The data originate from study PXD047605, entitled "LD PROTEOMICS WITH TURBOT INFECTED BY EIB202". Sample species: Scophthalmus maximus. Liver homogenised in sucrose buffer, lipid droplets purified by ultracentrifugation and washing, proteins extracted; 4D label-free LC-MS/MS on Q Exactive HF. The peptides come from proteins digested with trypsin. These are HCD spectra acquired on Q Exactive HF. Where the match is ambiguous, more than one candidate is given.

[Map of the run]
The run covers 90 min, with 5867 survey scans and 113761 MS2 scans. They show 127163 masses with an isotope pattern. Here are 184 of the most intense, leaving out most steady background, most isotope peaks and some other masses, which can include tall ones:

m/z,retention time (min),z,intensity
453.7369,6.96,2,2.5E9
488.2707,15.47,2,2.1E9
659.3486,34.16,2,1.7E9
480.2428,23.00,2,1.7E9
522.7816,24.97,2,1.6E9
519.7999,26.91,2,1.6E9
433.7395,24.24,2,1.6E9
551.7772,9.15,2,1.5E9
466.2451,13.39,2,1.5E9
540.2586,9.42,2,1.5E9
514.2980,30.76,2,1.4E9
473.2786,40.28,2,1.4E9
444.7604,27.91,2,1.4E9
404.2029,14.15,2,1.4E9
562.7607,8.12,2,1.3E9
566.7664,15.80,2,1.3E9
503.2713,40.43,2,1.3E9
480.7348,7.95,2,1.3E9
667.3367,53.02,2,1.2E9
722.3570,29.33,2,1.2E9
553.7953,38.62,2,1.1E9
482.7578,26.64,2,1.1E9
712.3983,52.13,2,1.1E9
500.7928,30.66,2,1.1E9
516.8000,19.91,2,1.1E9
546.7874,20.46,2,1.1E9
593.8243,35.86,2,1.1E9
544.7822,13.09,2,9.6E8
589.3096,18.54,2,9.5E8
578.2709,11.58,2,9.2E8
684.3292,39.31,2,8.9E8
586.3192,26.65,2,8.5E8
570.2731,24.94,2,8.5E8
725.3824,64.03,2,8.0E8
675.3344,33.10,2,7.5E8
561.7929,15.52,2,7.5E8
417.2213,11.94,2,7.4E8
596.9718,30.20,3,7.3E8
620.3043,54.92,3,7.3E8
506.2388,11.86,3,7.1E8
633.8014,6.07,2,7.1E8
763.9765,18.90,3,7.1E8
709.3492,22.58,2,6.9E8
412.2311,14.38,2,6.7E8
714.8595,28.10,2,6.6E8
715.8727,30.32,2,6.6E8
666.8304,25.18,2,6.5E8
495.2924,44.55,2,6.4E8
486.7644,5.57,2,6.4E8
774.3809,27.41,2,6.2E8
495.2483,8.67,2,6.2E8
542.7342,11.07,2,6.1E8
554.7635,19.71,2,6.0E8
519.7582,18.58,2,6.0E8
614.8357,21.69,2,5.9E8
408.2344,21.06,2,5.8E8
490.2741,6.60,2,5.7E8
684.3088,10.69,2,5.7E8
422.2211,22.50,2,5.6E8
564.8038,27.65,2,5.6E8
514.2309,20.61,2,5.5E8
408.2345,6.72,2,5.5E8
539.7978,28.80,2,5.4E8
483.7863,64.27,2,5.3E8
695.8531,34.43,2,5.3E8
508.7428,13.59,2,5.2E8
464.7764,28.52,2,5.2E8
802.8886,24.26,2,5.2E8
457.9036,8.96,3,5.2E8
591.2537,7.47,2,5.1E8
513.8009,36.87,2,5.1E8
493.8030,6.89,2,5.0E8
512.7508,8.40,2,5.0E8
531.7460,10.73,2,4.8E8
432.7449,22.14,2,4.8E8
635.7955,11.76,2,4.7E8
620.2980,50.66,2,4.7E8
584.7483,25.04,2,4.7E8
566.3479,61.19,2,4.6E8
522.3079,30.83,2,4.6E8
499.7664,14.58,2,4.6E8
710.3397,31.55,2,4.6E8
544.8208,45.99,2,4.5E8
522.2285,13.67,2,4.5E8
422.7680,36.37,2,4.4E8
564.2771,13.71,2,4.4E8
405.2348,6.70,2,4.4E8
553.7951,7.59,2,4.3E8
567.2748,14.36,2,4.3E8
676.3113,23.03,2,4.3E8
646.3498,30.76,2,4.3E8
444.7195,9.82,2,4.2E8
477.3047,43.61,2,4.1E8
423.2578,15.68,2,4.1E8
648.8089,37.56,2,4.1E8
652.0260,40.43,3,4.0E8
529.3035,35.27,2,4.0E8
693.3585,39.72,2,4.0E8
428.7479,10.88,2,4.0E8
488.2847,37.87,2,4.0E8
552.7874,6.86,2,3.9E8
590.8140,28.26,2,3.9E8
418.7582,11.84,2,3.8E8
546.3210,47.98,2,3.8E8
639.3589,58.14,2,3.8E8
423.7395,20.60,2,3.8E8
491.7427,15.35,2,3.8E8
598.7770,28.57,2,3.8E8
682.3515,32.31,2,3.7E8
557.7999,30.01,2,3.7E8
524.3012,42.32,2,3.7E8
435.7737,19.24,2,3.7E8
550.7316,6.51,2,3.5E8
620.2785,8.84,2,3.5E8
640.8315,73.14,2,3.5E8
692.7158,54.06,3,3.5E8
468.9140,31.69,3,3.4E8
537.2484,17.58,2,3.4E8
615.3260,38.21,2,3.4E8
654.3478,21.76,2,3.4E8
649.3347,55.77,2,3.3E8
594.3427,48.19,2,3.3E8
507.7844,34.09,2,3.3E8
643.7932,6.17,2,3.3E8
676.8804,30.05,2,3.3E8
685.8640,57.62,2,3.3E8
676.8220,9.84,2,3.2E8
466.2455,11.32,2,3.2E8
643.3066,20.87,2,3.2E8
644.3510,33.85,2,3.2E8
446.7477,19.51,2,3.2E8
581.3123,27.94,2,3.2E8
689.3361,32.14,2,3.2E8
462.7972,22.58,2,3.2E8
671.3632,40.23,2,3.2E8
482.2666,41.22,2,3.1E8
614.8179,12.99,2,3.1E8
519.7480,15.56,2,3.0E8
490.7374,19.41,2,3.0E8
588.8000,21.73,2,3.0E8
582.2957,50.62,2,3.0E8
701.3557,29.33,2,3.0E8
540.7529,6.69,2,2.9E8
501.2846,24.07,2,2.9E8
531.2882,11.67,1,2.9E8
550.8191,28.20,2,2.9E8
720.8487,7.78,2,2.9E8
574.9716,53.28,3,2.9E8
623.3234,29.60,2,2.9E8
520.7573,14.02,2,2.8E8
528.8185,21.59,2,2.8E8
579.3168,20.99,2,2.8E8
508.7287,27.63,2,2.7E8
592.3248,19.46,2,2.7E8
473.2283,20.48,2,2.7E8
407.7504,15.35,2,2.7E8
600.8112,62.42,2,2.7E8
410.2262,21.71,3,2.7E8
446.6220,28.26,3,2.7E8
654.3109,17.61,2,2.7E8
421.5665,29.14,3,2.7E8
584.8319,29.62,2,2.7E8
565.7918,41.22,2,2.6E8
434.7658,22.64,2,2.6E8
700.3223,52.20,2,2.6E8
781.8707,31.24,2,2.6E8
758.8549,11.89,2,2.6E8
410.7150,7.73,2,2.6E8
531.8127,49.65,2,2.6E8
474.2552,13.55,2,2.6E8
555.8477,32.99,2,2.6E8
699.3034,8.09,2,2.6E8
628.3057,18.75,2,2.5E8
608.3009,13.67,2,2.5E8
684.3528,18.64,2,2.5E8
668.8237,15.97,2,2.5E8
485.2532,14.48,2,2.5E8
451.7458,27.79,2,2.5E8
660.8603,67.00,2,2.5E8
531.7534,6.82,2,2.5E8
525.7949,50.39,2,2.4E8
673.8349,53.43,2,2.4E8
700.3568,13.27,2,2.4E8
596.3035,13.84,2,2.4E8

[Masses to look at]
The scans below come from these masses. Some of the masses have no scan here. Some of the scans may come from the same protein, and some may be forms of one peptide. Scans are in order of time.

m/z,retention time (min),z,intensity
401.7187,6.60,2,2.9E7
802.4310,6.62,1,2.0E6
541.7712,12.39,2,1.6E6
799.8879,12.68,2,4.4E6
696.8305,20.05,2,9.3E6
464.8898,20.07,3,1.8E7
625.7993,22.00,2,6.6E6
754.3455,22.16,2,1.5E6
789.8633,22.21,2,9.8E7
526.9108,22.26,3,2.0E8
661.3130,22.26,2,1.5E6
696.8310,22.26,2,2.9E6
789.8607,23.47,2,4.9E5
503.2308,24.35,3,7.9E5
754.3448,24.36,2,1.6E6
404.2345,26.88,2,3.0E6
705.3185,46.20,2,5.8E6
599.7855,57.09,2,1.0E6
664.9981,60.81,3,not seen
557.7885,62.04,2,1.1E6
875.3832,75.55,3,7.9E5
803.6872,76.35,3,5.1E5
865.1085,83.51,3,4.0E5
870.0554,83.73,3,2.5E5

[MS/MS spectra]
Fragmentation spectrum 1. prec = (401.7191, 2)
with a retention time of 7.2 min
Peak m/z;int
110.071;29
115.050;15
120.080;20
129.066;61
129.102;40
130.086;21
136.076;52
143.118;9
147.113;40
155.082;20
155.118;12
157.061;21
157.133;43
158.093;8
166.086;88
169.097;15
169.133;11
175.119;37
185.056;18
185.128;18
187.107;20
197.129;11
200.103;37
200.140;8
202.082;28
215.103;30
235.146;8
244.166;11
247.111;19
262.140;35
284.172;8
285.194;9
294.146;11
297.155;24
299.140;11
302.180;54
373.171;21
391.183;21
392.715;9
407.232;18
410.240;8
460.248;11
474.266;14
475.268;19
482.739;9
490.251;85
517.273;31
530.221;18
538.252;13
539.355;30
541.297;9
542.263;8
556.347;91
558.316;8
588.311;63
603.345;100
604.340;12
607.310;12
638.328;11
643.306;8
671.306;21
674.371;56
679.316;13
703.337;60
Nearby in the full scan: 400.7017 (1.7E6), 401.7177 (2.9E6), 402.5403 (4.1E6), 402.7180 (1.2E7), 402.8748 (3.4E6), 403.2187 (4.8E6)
Assignments:
y1: 147.113
y2: 262.140
y3: 391.183
y4: 490.251
y6: 674.371
b2: 129.066
b3: 200.103
b6: 541.297
y1-H2O: 129.102
y1-NH3: 130.086
y3-H2O: 373.171
parent-H2O^2: 392.715
Possible sequences: {"GAAIVEDK": "99%"}
From: glutamate dehydrogenase [NAD(P)(+)] (glud1b, A0A8D2ZUY6)

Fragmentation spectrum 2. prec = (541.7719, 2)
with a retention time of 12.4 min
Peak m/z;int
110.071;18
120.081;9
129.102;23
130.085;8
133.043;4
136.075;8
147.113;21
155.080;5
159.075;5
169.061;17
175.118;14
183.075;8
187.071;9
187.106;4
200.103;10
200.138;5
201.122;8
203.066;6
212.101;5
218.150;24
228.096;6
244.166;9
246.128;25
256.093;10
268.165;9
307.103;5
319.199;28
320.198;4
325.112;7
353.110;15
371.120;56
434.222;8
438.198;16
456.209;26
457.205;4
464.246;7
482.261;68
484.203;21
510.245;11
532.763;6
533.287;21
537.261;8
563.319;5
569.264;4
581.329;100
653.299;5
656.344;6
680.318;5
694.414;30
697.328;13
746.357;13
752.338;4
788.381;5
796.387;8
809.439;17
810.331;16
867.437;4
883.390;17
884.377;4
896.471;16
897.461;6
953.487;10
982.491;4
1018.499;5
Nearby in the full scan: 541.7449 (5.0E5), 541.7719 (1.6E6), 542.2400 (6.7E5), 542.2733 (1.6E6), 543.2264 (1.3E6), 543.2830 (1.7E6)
Assignments:
y1: 147.113
y2: 218.150
y3: 319.199
y4: 482.261
y5: 581.329
y6: 694.414
y7: 809.439
y8: 896.471
y9: 953.487
b2: 187.071
y1-H2O: 129.102
y1-NH3: 130.085
y2-H2O: 200.138
y2-NH3: 201.122
y4-H2O: 464.246
y5-H2O: 563.319
b2-H2O: 169.061
b3-H2O: 256.093
b4-H2O: 371.120
b5-H2O: 484.203
a2: 159.075
parent-H2O^2: 532.763
internal-SD: 203.066
Imm-Y: 136.075
Possible sequences: {"EGSDIVYTAK": "99%"}
From: J domain-containing protein (F2P81_010546, A0A6A4T641)

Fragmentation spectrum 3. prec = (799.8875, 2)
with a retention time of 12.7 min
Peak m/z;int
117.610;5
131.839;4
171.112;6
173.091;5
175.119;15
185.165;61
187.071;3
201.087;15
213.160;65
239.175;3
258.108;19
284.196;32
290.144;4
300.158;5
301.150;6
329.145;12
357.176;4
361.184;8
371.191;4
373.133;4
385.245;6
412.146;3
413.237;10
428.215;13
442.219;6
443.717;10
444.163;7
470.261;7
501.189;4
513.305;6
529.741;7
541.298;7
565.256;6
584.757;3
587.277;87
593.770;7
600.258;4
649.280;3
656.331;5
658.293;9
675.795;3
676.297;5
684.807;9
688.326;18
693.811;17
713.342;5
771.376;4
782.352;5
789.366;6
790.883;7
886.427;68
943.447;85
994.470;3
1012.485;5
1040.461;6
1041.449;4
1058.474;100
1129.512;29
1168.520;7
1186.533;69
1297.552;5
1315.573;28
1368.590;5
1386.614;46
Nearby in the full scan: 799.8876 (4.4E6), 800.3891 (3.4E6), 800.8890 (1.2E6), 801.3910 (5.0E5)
Assignments:
y1: 175.119
y2: 290.144
y3: 361.184
y5: 587.277
y6: 688.326
y7: 789.366
y8: 886.427
y8^2: 443.717
y9: 943.447
y10: 1058.474
y10^2: 529.741
y11: 1129.512
y11^2: 565.256
y12: 1186.533
y12^2: 593.770
y13: 1315.573
y13^2: 658.293
y14: 1386.614
y14^2: 693.811
b2: 213.160
b3: 284.196
b4: 413.237
b5: 470.261
b6: 541.298
b7: 656.331
b8: 713.342
b11: 1012.485
y10-H2O: 1040.461
y10-NH3: 1041.449
y12-H2O: 1168.520
y13-H2O^2: 649.280
y14-H2O^2: 684.807
a2: 185.165
a4: 385.245
a6: 513.305
parent-H2O^2: 790.883
internal-VA: 171.112
internal-AE-CO: 173.091
internal-EG: 187.071
internal-AE: 201.087
internal-AEG: 258.108
internal-VAE: 300.158
internal-AEGA: 329.145
internal-VAEG: 357.176
internal-EGAN[+0.9840]: 373.133
Possible sequences: {"IVAEGAN[+0.9840]GPTTPEADR": "99%"}
From: a variant or close relative of glutamate dehydrogenase [NAD(P)(+)] (glud1b, A0A8D2ZUY6)

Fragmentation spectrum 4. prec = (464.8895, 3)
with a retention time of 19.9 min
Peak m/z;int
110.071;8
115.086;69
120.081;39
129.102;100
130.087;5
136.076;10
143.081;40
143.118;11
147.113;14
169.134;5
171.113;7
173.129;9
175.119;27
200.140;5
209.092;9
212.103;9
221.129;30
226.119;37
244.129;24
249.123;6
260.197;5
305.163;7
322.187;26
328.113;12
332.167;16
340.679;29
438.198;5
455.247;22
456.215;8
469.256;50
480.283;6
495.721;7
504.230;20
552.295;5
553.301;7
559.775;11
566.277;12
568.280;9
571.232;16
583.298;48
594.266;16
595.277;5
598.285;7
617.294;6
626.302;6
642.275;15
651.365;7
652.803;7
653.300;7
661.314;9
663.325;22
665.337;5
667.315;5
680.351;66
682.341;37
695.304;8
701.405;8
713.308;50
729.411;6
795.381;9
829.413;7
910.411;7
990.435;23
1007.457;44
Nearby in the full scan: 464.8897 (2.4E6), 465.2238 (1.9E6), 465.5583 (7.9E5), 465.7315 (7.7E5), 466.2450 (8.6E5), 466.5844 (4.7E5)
Assignments:
y1: 175.119
y2: 322.187
y3: 469.256
y4: 583.298
y5: 680.351
y5^2: 340.679
y6: 795.381
y7: 910.411
y8: 1007.457
y8^2: 504.230
y9^2: 568.280
y11^2: 661.314
b2: 143.081
b6: 598.285
b7: 713.308
y2-NH3: 305.163
y4-NH3: 566.277
y5-NH3: 663.325
y5-NH3^2: 332.167
y8-NH3: 990.435
y8-NH3^2: 495.721
y11-NH3^2: 652.803
b7-H2O: 695.304
a2: 115.086
internal-PN: 212.103
internal-DK: 244.129
internal-PDD: 328.113
Imm-F: 120.081
y11-NH3^2 M+1: 653.300
Possible sequences: {"AADKPDDPNFFR": "99%"}
From: glutamate dehydrogenase [NAD(P)(+)] (glud1b, A0A8D2ZUY6)

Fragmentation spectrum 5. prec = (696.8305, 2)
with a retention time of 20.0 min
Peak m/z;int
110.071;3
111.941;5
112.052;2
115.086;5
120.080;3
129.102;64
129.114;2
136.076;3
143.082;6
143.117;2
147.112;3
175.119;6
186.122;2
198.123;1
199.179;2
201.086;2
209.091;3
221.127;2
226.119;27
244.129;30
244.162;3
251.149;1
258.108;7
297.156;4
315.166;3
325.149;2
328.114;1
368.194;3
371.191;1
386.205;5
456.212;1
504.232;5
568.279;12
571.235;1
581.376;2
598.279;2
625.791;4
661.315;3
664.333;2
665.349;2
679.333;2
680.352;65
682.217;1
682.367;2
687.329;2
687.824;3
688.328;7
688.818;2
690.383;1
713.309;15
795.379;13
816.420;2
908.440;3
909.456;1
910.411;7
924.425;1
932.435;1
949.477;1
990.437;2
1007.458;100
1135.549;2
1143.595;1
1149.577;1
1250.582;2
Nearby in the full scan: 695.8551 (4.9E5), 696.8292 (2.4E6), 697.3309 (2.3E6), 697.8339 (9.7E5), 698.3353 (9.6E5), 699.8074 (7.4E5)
Same neutral mass as scan 4, in a different charge state and at about the same time. Recurring here: scan 4's y1, y5, y6, y7, y8, y8^2, y9^2 and y11^2.
Assignments:
y1: 175.119
y5: 680.352
y6: 795.379
y7: 910.411
y8: 1007.458
y8^2: 504.232
y9: 1135.549
y9^2: 568.279
y10: 1250.582
y10^2: 625.791
y11^2: 661.315
b2: 143.082
b3: 258.108
b4: 386.205
b6: 598.279
b7: 713.309
y8-NH3: 990.437
b4-H2O: 368.194
a2: 115.086
parent-H2O^2: 687.824
internal-DK: 244.129
internal-ADK: 315.166
internal-PDD: 328.114
internal-DKPD: 456.212
Imm-F: 120.080
Imm-R: 129.114
Possible sequences: {"AADKPDDPNFFR": "99%"}
From: glutamate dehydrogenase [NAD(P)(+)] (glud1b, A0A8D2ZUY6)

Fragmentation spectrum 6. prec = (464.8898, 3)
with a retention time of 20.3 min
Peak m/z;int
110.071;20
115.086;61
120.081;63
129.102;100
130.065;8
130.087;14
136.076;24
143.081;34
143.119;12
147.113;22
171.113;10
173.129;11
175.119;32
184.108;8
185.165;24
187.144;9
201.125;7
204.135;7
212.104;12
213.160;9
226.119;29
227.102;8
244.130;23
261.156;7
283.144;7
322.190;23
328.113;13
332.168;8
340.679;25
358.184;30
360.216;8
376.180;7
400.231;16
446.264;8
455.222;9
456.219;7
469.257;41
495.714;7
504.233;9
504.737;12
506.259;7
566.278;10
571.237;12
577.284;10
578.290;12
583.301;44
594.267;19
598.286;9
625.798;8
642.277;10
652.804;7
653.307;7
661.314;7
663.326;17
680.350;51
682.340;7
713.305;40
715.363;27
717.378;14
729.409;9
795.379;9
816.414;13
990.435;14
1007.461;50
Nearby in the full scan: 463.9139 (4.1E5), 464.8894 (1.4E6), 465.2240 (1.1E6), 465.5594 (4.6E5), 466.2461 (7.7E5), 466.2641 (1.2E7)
Same precursor as scan 4 and at about the same time. The peaks in common include scan 4's y3, y4, y5, y5^2, y6, y8, y8^2 and y11^2.
Assignments:
y1: 175.119
y2: 322.190
y3: 469.257
y4: 583.301
y5: 680.350
y5^2: 340.679
y6: 795.379
y8: 1007.461
y8^2: 504.233
y10^2: 625.798
y11^2: 661.314
b2: 143.081
b6: 598.286
b7: 713.305
y4-NH3: 566.278
y5-NH3: 663.326
y5-NH3^2: 332.168
y8-NH3: 990.435
y8-NH3^2: 495.714
y11-NH3^2: 652.804
a2: 115.086
internal-PN-CO: 184.108
internal-PN: 212.104
internal-DK: 244.130
internal-PDD: 328.113
Imm-F: 120.081
y11-NH3^2 M+1: 653.307
Possible sequences: {"AADKPDDPNFFR": "99%"}
From: glutamate dehydrogenase [NAD(P)(+)] (glud1b, A0A8D2ZUY6)

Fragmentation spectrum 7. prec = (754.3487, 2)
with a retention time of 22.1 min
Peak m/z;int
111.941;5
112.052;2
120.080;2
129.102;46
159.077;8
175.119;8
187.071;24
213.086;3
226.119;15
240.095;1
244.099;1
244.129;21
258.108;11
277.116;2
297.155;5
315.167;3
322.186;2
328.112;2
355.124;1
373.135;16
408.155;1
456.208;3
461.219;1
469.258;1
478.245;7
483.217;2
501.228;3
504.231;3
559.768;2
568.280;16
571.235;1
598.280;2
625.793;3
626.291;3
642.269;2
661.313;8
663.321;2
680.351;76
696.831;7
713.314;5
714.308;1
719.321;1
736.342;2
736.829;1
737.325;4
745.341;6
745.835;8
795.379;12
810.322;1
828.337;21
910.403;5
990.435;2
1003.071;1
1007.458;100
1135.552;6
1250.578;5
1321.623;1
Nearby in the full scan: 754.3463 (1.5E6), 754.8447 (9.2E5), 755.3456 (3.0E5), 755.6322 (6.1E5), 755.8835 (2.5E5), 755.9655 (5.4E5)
Compared with scan 6, this peptide measures about 115.04 Da heavier. The peaks in common include that scan's y2, y3, y5, y6, y8, y8^2, y10^2 and y11^2. Shifted by that mass: that scan's b2 to 258.108 (b3 here), b6 to 713.314 (b7 here), b7 to 828.337 (b8 here).
Assignments:
y1: 175.119
y2: 322.186
y3: 469.258
y5: 680.351
y6: 795.379
y7: 910.403
y8: 1007.458
y8^2: 504.231
y9: 1135.552
y9^2: 568.280
y10: 1250.578
y10^2: 625.793
y11: 1321.623
y11^2: 661.313
y12^2: 696.831
b2: 187.071
b3: 258.108
b4: 373.135
b5: 501.228
b6: 598.280
b7: 713.314
b8: 828.337
y5-NH3: 663.321
y8-NH3: 990.435
y9-NH3^2: 559.768
b3-H2O: 240.095
b4-H2O: 355.124
b5-H2O: 483.217
b8-H2O: 810.322
a2: 159.077
parent-H2O^2: 745.341
parent-NH3^2: 745.835
internal-PD: 213.086
internal-DK: 244.129
internal-ADK: 315.167
internal-PDD: 328.112
internal-DKPD: 456.208
Imm-F: 120.080
y10^2 M+1: 626.291
Possible sequences: {"DAADKPDDPNFFR": "99%"}
From: glutamate dehydrogenase [NAD(P)(+)] (glud1b, A0A8D2ZUY6)

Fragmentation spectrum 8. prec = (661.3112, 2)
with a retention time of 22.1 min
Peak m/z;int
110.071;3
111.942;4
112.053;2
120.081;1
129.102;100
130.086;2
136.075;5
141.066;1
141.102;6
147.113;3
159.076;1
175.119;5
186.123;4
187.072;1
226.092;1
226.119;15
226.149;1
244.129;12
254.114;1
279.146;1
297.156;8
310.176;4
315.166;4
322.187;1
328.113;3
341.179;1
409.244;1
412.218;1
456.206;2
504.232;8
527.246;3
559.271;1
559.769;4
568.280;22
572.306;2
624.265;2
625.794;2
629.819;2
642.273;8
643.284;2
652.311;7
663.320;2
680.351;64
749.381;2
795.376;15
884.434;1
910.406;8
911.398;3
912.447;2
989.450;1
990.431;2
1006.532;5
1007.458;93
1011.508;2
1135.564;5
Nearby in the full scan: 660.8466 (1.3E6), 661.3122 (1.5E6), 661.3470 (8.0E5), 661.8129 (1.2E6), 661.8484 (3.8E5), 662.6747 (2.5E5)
Relative to scan 5, the neutral mass is about 71.04 Da lighter. Recurring here: scan 5's y1, y5, y6, y7, y8, y8^2, y9^2 and y10^2. Moved by the same mass: scan 5's b3 to 187.072 (b2 here), b4 to 315.166 (b3 here), b6 to 527.246 (b5 here), b7 to 642.273 (b6 here).
Assignments:
y1: 175.119
y2: 322.187
y5: 680.351
y6: 795.376
y7: 910.406
y8: 1007.458
y8^2: 504.232
y9^2: 568.280
y10^2: 625.794
b2: 187.072
b3: 315.166
b4: 412.218
b5: 527.246
b6: 642.273
y5-NH3: 663.320
y8-H2O: 989.450
y8-NH3: 990.431
y9-H2O^2: 559.271
y9-NH3^2: 559.769
b3-H2O: 297.156
b6-H2O: 624.265
a2: 159.076
parent-H2O^2: 652.311
internal-DK: 244.129
internal-PDD: 328.113
internal-DKPD: 456.206
Imm-F: 120.081
Possible sequences: {"ADKPDDPNFFR": "99%"}
From: glutamate dehydrogenase [NAD(P)(+)] (glud1b, A0A8D2ZUY6)

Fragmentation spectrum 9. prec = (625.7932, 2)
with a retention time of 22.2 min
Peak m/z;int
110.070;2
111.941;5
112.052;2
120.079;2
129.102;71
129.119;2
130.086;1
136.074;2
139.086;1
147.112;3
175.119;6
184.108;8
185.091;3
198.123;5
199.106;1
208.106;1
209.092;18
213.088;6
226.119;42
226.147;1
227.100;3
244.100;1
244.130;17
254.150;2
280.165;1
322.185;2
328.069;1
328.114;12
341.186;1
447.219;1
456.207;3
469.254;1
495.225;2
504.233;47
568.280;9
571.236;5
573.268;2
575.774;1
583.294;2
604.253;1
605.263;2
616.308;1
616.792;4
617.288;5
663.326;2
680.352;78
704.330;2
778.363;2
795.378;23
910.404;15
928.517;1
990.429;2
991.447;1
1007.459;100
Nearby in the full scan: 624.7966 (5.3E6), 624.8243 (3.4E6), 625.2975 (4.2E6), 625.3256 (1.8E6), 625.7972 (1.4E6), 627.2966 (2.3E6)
Compared with scan 8, the neutral mass is about 71.04 Da lighter. The peaks in common include scan 8's y1, y2, y5, y6, y7, y8, y8^2 and y9^2. Moved by the same mass: that scan's b3 to 244.130 (b2 here), b4 to 341.186 (b3 here), b5 to 456.207 (b4 here), b6 to 571.236 (b5 here).
Assignments:
y1: 175.119
y2: 322.185
y3: 469.254
y4: 583.294
y5: 680.352
y6: 795.378
y7: 910.404
y8: 1007.459
y8^2: 504.233
y9^2: 568.280
b2: 244.130
b3: 341.186
b4: 456.207
b5: 571.236
y5-NH3: 663.326
y8-NH3: 990.429
y8-H2O^2: 495.225
b2-H2O: 226.119
b2-NH3: 227.100
parent-H2O^2: 616.792
internal-PD-CO: 185.091
internal-PD: 213.088
internal-PDD: 328.114
Imm-F: 120.079
parent-H2O^2 M+1: 617.288
Possible sequences: {"DKPDDPNFFR": "99%"}
From: glutamate dehydrogenase [NAD(P)(+)] (glud1b, A0A8D2ZUY6)

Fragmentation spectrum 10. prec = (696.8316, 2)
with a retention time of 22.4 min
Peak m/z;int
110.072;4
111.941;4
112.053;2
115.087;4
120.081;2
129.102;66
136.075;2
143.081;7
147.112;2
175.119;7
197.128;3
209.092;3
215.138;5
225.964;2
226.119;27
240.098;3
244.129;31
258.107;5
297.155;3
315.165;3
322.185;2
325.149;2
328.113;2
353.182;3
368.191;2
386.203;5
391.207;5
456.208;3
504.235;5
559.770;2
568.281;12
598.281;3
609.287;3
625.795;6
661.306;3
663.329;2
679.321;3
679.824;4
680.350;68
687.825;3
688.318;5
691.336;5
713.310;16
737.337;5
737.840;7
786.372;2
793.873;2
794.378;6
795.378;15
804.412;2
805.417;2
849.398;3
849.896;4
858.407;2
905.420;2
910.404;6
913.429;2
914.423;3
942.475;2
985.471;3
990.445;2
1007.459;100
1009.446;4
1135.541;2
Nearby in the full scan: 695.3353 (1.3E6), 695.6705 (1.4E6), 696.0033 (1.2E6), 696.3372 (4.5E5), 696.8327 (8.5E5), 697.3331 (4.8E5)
Same neutral mass as scan 6, at another charge, but 2 min later. Shared peaks include scan 6's y1, y2, y5, y6, y8, y8^2, y10^2 and y11^2.
Assignments:
y1: 175.119
y2: 322.185
y5: 680.350
y6: 795.378
y7: 910.404
y8: 1007.459
y8^2: 504.235
y9: 1135.541
y9^2: 568.281
y10^2: 625.795
y11^2: 661.306
b2: 143.081
b3: 258.107
b4: 386.203
b6: 598.281
b7: 713.310
y5-NH3: 663.329
y9-NH3^2: 559.770
b3-H2O: 240.098
b4-H2O: 368.191
a2: 115.087
parent-H2O^2: 687.825
parent-NH3^2: 688.318
internal-DK: 244.129
internal-ADK: 315.165
internal-PDD: 328.113
internal-DKPD: 456.208
Imm-F: 120.081
Possible sequences: {"AADKPDDPNFFR": "99%"}
From: glutamate dehydrogenase [NAD(P)(+)] (glud1b, A0A8D2ZUY6)

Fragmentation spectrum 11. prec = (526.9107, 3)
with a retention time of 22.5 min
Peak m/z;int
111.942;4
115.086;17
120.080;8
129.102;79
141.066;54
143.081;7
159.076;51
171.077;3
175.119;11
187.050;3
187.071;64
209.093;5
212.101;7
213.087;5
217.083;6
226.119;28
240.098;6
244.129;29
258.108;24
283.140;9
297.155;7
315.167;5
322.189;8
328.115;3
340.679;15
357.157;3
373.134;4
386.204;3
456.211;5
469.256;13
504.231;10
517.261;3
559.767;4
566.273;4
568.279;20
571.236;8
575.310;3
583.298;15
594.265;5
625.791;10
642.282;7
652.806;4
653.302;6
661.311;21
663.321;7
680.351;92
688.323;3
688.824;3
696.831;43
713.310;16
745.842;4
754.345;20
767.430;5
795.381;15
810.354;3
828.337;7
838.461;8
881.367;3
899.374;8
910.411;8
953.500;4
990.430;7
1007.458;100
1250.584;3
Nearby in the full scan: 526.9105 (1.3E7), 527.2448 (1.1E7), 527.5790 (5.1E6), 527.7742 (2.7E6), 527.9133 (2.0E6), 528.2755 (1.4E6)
Relative to scan 7, this peptide measures about 71.03 Da heavier. The peaks in common include scan 7's y7, y8, y8^2, y9^2, y10, y10^2, y11^2 and y12^2. Moved by the same mass: that scan's b8 to 899.374 (b9 here).
Assignments:
y1: 175.119
y2: 322.189
y3: 469.256
y4: 583.298
y5: 680.351
y5^2: 340.679
y6: 795.381
y7: 910.411
y8: 1007.458
y8^2: 504.231
y9^2: 568.279
y10: 1250.584
y10^2: 625.791
y11^2: 661.311
y12^2: 696.831
y13^2: 754.345
b2: 187.071
b3: 258.108
b9: 899.374
y4-NH3: 566.273
y5-NH3: 663.321
y8-NH3: 990.430
y9-NH3^2: 559.767
y12-NH3^2: 688.323
b3-H2O: 240.098
b9-H2O: 881.367
a2: 159.076
internal-AA-CO: 115.086
internal-AA: 143.081
internal-PN: 212.101
internal-PD: 213.087
internal-DK: 244.129
internal-ADK: 315.167
internal-PDD: 328.115
internal-DAAD: 373.134
internal-AADK: 386.204
internal-DKPD: 456.211
Imm-F: 120.080
y12-NH3^2 M+1: 688.824
Possible sequences: {"ADAADKPDDPNFFR": "99%"}
From: glutamate dehydrogenase [NAD(P)(+)] (glud1b, A0A8D2ZUY6)

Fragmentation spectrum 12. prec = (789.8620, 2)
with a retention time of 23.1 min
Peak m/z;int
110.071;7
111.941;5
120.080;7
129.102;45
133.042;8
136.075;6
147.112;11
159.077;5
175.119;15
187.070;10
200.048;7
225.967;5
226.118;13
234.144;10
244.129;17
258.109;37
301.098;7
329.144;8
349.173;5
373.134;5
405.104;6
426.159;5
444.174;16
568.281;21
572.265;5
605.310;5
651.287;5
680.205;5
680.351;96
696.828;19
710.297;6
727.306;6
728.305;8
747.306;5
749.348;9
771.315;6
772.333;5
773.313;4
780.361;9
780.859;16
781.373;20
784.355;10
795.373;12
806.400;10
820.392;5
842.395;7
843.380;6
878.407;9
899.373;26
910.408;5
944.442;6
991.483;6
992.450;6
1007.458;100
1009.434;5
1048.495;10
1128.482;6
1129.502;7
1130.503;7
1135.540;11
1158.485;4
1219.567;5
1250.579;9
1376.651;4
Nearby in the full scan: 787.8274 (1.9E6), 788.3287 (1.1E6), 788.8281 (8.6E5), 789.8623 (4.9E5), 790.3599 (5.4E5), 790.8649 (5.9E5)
The same neutral mass as scan 11, in a different charge state. Shared peaks include that scan's y1, y5, y6, y7, y8, y9^2, y10 and y12^2.
Assignments:
y1: 175.119
y5: 680.351
y6: 795.373
y7: 910.408
y8: 1007.458
y9: 1135.540
y9^2: 568.281
y10: 1250.579
y12^2: 696.828
b2: 187.070
b3: 258.109
b4: 329.144
b5: 444.174
b6: 572.265
b8: 784.355
b9: 899.373
b5-H2O: 426.159
a2: 159.077
parent-H2O^2: 780.859
internal-DK: 244.129
internal-DAAD: 373.134
Imm-F: 120.080
Possible sequences: {"ADAADKPDDPNFFR": "99%"}
From: glutamate dehydrogenase [NAD(P)(+)] (glud1b, A0A8D2ZUY6)

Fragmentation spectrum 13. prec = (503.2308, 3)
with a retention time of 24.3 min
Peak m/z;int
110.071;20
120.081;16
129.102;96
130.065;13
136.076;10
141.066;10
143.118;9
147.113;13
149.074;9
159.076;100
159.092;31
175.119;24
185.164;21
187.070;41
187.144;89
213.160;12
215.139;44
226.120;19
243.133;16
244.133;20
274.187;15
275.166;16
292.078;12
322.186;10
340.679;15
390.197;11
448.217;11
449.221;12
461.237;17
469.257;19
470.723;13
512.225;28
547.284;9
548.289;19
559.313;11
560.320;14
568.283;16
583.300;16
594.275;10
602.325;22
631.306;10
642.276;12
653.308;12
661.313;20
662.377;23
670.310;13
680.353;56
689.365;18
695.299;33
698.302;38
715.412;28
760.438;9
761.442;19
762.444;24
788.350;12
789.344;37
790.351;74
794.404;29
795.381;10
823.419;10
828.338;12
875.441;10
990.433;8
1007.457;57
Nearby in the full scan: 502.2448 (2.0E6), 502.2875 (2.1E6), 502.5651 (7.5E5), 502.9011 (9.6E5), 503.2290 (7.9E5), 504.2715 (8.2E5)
Same neutral mass as scan 7, at another charge, but 2 min later. The peaks in common include scan 7's y1, y2, y3, y5, y6, y8, y9^2 and y11^2.
Assignments:
y1: 175.119
y2: 322.186
y3: 469.257
y4: 583.300
y5: 680.353
y5^2: 340.679
y6: 795.381
y8: 1007.457
y9^2: 568.283
y11^2: 661.313
b2: 187.070
b8: 828.338
y8-NH3: 990.433
b7-H2O: 695.299
a2: 159.076
Imm-F: 120.081
Possible sequences: {"DAADKPDDPNFFR": "99%"}
From: glutamate dehydrogenase [NAD(P)(+)] (glud1b, A0A8D2ZUY6)

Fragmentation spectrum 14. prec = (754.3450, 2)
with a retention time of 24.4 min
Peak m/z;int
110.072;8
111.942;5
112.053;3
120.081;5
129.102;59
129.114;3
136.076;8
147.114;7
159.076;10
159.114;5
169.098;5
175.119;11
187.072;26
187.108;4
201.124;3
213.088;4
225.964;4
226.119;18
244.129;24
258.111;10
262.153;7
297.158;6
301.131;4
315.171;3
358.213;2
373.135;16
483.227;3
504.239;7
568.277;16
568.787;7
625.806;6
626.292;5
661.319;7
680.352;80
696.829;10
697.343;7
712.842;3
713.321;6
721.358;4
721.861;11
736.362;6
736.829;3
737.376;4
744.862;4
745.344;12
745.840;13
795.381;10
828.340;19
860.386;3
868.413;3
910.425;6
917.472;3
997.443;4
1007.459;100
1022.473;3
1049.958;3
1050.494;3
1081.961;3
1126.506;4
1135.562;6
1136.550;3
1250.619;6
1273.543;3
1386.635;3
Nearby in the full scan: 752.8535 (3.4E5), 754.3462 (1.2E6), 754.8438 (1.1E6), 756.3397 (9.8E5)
The same neutral mass as scan 13, in a different charge state and at about the same time. Recurring here: that scan's b2, b8, y1, y5, y6, y8, y9^2 and y11^2.
Assignments:
y1: 175.119
y5: 680.352
y6: 795.381
y8: 1007.459
y8^2: 504.239
y9: 1135.562
y9^2: 568.277
y10^2: 625.806
y11^2: 661.319
y12^2: 696.829
b2: 187.072
b3: 258.111
b4: 373.135
b7: 713.321
b8: 828.340
b5-H2O: 483.227
a2: 159.076
parent-H2O^2: 745.344
parent-NH3^2: 745.840
internal-PD: 213.088
internal-DK: 244.129
Imm-F: 120.081
Imm-R: 129.114
Possible sequences: {"DAADKPDDPNFFR": "99%"}
From: glutamate dehydrogenase [NAD(P)(+)] (glud1b, A0A8D2ZUY6)

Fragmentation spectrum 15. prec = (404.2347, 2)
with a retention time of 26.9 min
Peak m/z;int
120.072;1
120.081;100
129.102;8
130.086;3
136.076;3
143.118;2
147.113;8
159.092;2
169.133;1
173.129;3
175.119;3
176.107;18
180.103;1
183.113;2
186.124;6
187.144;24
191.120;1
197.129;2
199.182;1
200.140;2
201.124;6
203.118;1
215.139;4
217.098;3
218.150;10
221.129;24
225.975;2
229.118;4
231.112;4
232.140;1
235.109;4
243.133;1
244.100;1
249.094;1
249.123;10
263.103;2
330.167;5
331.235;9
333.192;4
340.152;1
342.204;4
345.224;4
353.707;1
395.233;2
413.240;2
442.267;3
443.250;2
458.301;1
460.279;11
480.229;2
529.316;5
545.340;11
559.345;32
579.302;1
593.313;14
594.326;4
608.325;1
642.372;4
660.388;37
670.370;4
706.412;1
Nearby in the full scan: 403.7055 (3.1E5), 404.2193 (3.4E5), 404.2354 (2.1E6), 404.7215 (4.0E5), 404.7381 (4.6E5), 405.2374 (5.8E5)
Assignments:
y1: 147.113
y2: 218.150
y3: 331.235
y4: 460.279
y5: 559.345
y6: 660.388
b2: 249.123
y1-H2O: 129.102
y1-NH3: 130.086
y2-H2O: 200.140
y2-NH3: 201.124
y4-H2O: 442.267
y4-NH3: 443.250
b2-H2O: 231.112
a2: 221.129
parent-H2O^2: 395.233
internal-EL-CO: 215.139
internal-VE: 229.118
internal-EL: 243.133
internal-TVE: 330.167
internal-VEL: 342.204
internal-VELA: 413.240
Imm-F: 120.081
Possible sequences: {"FTVELAK": "95%"}
From: a variant or close relative of glutamate dehydrogenase [NAD(P)(+)] (glud1b, A0A8D2ZUY6)

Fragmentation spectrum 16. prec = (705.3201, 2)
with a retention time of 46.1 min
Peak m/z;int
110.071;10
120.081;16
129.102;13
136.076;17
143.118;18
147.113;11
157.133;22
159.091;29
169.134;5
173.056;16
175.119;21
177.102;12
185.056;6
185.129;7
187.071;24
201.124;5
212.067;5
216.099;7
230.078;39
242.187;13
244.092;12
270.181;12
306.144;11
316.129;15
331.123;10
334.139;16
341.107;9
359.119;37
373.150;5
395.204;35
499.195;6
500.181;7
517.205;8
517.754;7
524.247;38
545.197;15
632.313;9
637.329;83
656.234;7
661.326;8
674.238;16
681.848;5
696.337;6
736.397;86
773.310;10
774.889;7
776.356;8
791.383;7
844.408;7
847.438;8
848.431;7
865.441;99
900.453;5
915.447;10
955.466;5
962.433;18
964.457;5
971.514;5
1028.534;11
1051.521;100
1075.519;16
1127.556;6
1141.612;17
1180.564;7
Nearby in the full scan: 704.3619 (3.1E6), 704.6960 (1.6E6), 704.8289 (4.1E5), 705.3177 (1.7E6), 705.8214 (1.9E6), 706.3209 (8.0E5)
Assignments:
y1: 175.119
y3: 395.204
y4: 524.247
y5: 637.329
y6: 736.397
y7: 865.441
y8: 1051.521
y9: 1180.564
b2: 173.056
b3: 230.078
b4: 359.119
b5: 545.197
b6: 674.238
b7: 773.310
y7-H2O: 847.438
y8-NH3^2: 517.754
b3-H2O: 212.067
b4-H2O: 341.107
b6-H2O: 656.234
a4: 331.123
a5: 517.205
internal-GE: 187.071
internal-GGE: 244.092
internal-EW: 316.129
internal-GEW: 373.150
Imm-Y: 136.076
Imm-W: 159.091
Possible sequences: {"DGGEWEVIEGYR": "99%"}
From: a variant or close relative of glutamate dehydrogenase [NAD(P)(+)] (glud1b, A0A8D2ZUY6)

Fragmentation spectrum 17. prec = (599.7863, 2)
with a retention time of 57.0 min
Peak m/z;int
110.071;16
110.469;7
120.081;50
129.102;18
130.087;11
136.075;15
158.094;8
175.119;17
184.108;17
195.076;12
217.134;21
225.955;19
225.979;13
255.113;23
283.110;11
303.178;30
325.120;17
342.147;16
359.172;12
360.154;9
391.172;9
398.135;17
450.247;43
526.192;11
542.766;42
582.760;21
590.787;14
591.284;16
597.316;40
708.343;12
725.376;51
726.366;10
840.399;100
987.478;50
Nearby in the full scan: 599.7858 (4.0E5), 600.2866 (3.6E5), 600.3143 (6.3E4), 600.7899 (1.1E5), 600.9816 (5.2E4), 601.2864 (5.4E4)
Assignments:
y1: 175.119
y3: 303.178
y4: 450.247
y5: 597.316
y6: 725.376
y7: 840.399
y8: 987.478
y9^2: 542.766
b3: 359.172
y1-NH3: 158.094
y6-NH3: 708.343
b2-NH3: 195.076
b3-NH3: 342.147
a2: 184.108
parent-H2O^2: 590.787
internal-PFD: 360.154
Imm-F: 120.081
parent-H2O^2 M+1: 591.284
Possible sequences: {"NPFDQFFGAR": "99%"}
From: J domain-containing protein (F2P81_010546, A0A6A4T641)

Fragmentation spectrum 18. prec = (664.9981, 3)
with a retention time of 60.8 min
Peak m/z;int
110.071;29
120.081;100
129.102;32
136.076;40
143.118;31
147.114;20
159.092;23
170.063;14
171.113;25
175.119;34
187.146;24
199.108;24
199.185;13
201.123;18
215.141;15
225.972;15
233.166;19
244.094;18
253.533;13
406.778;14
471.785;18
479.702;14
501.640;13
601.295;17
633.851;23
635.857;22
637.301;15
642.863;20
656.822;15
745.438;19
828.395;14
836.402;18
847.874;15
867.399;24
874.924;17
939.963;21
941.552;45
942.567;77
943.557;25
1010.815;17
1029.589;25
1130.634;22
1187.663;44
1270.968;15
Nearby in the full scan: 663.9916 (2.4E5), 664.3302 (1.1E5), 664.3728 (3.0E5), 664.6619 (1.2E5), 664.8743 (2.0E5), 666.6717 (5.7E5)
Assignments: no assignments
Possible sequences: unassigned

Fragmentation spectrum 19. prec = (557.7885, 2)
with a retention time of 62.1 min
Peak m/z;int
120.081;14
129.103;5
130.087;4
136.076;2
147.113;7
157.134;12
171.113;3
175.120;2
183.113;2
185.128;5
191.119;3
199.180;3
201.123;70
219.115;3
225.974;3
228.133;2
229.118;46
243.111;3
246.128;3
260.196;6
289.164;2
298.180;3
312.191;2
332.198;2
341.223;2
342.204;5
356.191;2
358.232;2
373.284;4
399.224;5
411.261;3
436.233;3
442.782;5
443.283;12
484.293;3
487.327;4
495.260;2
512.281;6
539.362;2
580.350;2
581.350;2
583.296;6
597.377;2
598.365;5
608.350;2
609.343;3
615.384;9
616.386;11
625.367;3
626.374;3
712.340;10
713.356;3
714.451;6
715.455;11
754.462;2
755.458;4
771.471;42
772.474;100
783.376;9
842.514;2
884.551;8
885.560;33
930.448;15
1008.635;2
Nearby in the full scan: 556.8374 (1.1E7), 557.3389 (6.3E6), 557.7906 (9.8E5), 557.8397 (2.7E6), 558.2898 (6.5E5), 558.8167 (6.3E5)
Assignments:
y1: 175.120
y3: 289.164
y4: 436.233
y5: 583.296
y6: 712.340
y7: 783.376
y8: 930.448
b2: 185.128
b3: 332.198
a2: 157.134
Imm-F: 120.081
Possible sequences: {"AIFAEFFGGR": "90%"}
From: J domain-containing protein (F2P81_010546, A0A6A4T641)

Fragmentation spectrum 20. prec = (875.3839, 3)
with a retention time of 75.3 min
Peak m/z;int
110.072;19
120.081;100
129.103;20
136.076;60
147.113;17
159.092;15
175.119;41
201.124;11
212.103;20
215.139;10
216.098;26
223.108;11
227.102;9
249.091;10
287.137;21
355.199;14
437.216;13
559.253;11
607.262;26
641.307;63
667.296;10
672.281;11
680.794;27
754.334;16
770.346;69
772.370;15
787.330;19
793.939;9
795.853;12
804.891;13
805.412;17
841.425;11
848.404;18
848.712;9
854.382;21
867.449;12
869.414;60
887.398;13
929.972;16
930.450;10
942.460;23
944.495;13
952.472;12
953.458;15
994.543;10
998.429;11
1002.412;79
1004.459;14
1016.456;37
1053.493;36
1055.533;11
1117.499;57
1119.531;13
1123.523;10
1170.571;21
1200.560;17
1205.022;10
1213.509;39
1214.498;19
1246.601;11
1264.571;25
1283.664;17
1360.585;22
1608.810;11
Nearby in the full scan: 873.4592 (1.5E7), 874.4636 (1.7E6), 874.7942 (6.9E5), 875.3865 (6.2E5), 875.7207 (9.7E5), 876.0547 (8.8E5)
Assignments:
y1: 175.119
y3: 437.216
y5: 641.307
y6: 770.346
y7: 869.414
y8: 1016.456
y9: 1117.499
y9^2: 559.253
y10: 1264.571
y20^2: 1205.022
b2: 216.098
b3: 287.137
b7: 772.370
b8: 887.398
b9: 1002.412
b11: 1213.509
b11^2: 607.262
b12: 1360.585
b12^2: 680.794
b13^2: 754.334
y8-H2O: 998.429
b12-NH3^2: 672.281
b14-H2O^2: 795.853
internal-PN: 212.103
internal-TM[+15.9949]: 249.091
Imm-F: 120.081
Possible sequences: {"SQAVDRDDDPNFFTM[+15.9949]VEGFFDR": "99%"}
From: a variant or close relative of glutamate dehydrogenase [NAD(P)(+)] (glud1b, A0A8D2ZUY6)

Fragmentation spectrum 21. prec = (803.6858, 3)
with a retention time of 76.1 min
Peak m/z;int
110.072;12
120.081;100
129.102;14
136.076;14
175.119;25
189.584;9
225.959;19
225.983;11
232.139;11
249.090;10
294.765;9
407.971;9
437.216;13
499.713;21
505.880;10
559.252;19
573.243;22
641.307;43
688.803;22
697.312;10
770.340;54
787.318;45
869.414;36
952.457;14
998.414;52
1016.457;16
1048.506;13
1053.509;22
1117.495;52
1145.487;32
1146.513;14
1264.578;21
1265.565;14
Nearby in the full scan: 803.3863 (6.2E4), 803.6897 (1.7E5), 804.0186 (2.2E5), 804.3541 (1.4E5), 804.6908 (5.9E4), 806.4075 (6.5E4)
Compared with scan 20, this peptide measures about 215.09 Da lighter. The peaks in common include scan 20's y3, y5, y6, y7, y8, y9, y9^2 and y10. Shifted by that mass, divided by the ion's charge: scan 20's b9 to 787.318 (b7 here), b11 to 998.414 (b9 here), b11^2 to 499.713 (b9^2 here), b12 to 1145.487 (b10 here), b12^2 to 573.243 (b10^2 here).
Assignments:
y1: 175.119
y3: 437.216
y5: 641.307
y6: 770.340
y7: 869.414
y8: 1016.457
y9: 1117.495
y9^2: 559.252
y10: 1264.578
b7: 787.318
b9: 998.414
b9^2: 499.713
b10: 1145.487
b10^2: 573.243
b12^2: 697.312
y8-CH4SO: 952.457
b12-NH3^2: 688.803
internal-TM[+15.9949]: 249.090
Imm-F: 120.081
Possible sequences: {"AVDRDDDPNFFTM[+15.9949]VEGFFDR": "99%"}
From: a variant or close relative of glutamate dehydrogenase [NAD(P)(+)] (glud1b, A0A8D2ZUY6)

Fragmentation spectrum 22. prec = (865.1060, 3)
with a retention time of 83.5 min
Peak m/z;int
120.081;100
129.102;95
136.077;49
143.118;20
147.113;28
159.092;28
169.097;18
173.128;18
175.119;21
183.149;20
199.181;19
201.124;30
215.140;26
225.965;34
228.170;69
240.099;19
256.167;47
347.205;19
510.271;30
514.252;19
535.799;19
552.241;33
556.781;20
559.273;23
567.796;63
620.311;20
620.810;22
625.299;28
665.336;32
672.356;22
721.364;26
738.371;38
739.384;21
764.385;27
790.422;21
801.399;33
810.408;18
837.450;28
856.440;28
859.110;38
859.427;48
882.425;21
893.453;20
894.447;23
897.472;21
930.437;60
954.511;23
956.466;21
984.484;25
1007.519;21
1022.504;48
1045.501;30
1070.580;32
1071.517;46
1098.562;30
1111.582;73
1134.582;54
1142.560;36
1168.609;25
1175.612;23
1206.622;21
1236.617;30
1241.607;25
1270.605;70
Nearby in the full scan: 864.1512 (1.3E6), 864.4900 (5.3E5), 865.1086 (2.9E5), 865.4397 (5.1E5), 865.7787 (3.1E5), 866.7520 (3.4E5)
Assignments:
y1: 147.113
y5: 552.241
y8: 893.453
y11: 1236.617
y21^2: 1168.609
b6: 665.336
b7: 764.385
y1-H2O: 129.102
y10-H2O^2: 559.273
b2-NH3: 240.099
b10-NH3^2: 556.781
b11-H2O^2: 620.311
b11-NH3^2: 620.810
parent-NH3^3: 859.110
Possible sequences: {"QQDPPVVHDLQVTLEEVLSGC[+57.0215]TK with an M+1 precursor": "50%", "something unlisted": "50%"}
From: J domain-containing protein (F2P81_010546, A0A6A4T641), if the peptide is right

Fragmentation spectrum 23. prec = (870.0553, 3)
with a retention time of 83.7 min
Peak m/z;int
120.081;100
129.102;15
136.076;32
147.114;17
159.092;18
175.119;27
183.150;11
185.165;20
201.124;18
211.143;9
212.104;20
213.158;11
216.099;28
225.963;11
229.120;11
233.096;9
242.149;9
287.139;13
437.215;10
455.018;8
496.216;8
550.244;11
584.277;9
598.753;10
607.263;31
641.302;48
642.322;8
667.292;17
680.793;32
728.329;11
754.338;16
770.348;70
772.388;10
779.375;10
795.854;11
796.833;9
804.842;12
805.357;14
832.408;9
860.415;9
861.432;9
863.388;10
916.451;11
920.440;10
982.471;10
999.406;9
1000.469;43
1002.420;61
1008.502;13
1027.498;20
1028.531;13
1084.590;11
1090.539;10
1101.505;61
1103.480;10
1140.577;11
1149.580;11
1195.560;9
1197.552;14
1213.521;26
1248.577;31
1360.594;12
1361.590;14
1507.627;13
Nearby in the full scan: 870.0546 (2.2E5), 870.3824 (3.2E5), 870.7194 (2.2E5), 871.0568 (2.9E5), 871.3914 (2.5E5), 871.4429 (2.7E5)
Compared with scan 20, the neutral mass is about 15.99 Da lighter. The peaks in common include that scan's b11^2, b12, b12^2, b13^2, y1, y3, y5 and y6. Moved by the same mass: scan 20's y8 to 1000.469, y9 to 1101.505, y10 to 1248.577.
Assignments:
y1: 175.119
y3: 437.215
y4: 584.277
y5: 641.302
y6: 770.348
y8: 1000.469
y9: 1101.505
y10: 1248.577
b2: 216.099
b3: 287.139
b9: 1002.420
b10^2: 550.244
b11: 1213.521
b11^2: 607.263
b12: 1360.594
b12^2: 680.793
b13: 1507.627
b13^2: 754.338
b14^2: 804.842
y18-NH3^2: 1103.480
b11-NH3^2: 598.753
b14-H2O^2: 795.854
internal-VE-CO: 201.124
internal-PN: 212.104
internal-VE: 229.120
internal-TM: 233.096
Imm-F: 120.081
b12 M+1: 1361.590
Possible sequences: {"SQAVDRDDDPNFFTMVEGFFDR": "99%"}
From: a variant or close relative of glutamate dehydrogenase [NAD(P)(+)] (glud1b, A0A8D2ZUY6)

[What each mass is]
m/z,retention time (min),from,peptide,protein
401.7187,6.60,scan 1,GAAIVEDK,glud1b
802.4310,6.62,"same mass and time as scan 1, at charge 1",GAAIVEDK,glud1b
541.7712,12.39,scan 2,EGSDIVYTAK,J domain-containing protein (A0A6A4T641)
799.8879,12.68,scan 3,IVAEGAN[+0.9840]GPTTPEADR,a variant or close relative of glud1b
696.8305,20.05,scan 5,AADKPDDPNFFR,glud1b
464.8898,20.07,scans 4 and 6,AADKPDDPNFFR,glud1b
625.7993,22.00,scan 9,DKPDDPNFFR,glud1b
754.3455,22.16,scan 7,DAADKPDDPNFFR,glud1b
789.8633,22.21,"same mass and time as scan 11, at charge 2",ADAADKPDDPNFFR,glud1b
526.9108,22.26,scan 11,ADAADKPDDPNFFR,glud1b
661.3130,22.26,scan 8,ADKPDDPNFFR,glud1b
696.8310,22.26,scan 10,AADKPDDPNFFR,glud1b
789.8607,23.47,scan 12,ADAADKPDDPNFFR,glud1b
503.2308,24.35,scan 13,DAADKPDDPNFFR,glud1b
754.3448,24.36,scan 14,DAADKPDDPNFFR,glud1b
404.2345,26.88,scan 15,FTVELAK,a variant or close relative of glud1b
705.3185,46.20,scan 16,DGGEWEVIEGYR,a variant or close relative of glud1b
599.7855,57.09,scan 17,NPFDQFFGAR,J domain-containing protein (A0A6A4T641)
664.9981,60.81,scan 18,unassigned,-
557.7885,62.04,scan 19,AIFAEFFGGR,J domain-containing protein (A0A6A4T641)
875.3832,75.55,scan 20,SQAVDRDDDPNFFTM[+15.9949]VEGFFDR,a variant or close relative of glud1b
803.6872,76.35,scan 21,AVDRDDDPNFFTM[+15.9949]VEGFFDR,a variant or close relative of glud1b
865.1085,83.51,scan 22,QQDPPVVHDLQVTLEEVLSGC[+57.0215]TK with an M+1 precursor (uncertain),"J domain-containing protein (A0A6A4T641), if the peptide is right"
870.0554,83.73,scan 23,SQAVDRDDDPNFFTMVEGFFDR,a variant or close relative of glud1b

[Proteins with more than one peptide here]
- Scans 1, 3, 4, 5, 6, 7, 8, 9, 10, 11, 12, 13, 14, 15, 16, 20, 21 and 23: 11 peptides of glutamate dehydrogenase [NAD(P)(+)] (glud1b, A0A8D2ZUY6) or of its close relatives.
- Scans 2, 17 and 19: 3 peptides of J domain-containing protein (F2P81_010546, A0A6A4T641). These scans cover residues 101-120 and 259-268 of its 348 residues. Scan 22 may belong here too.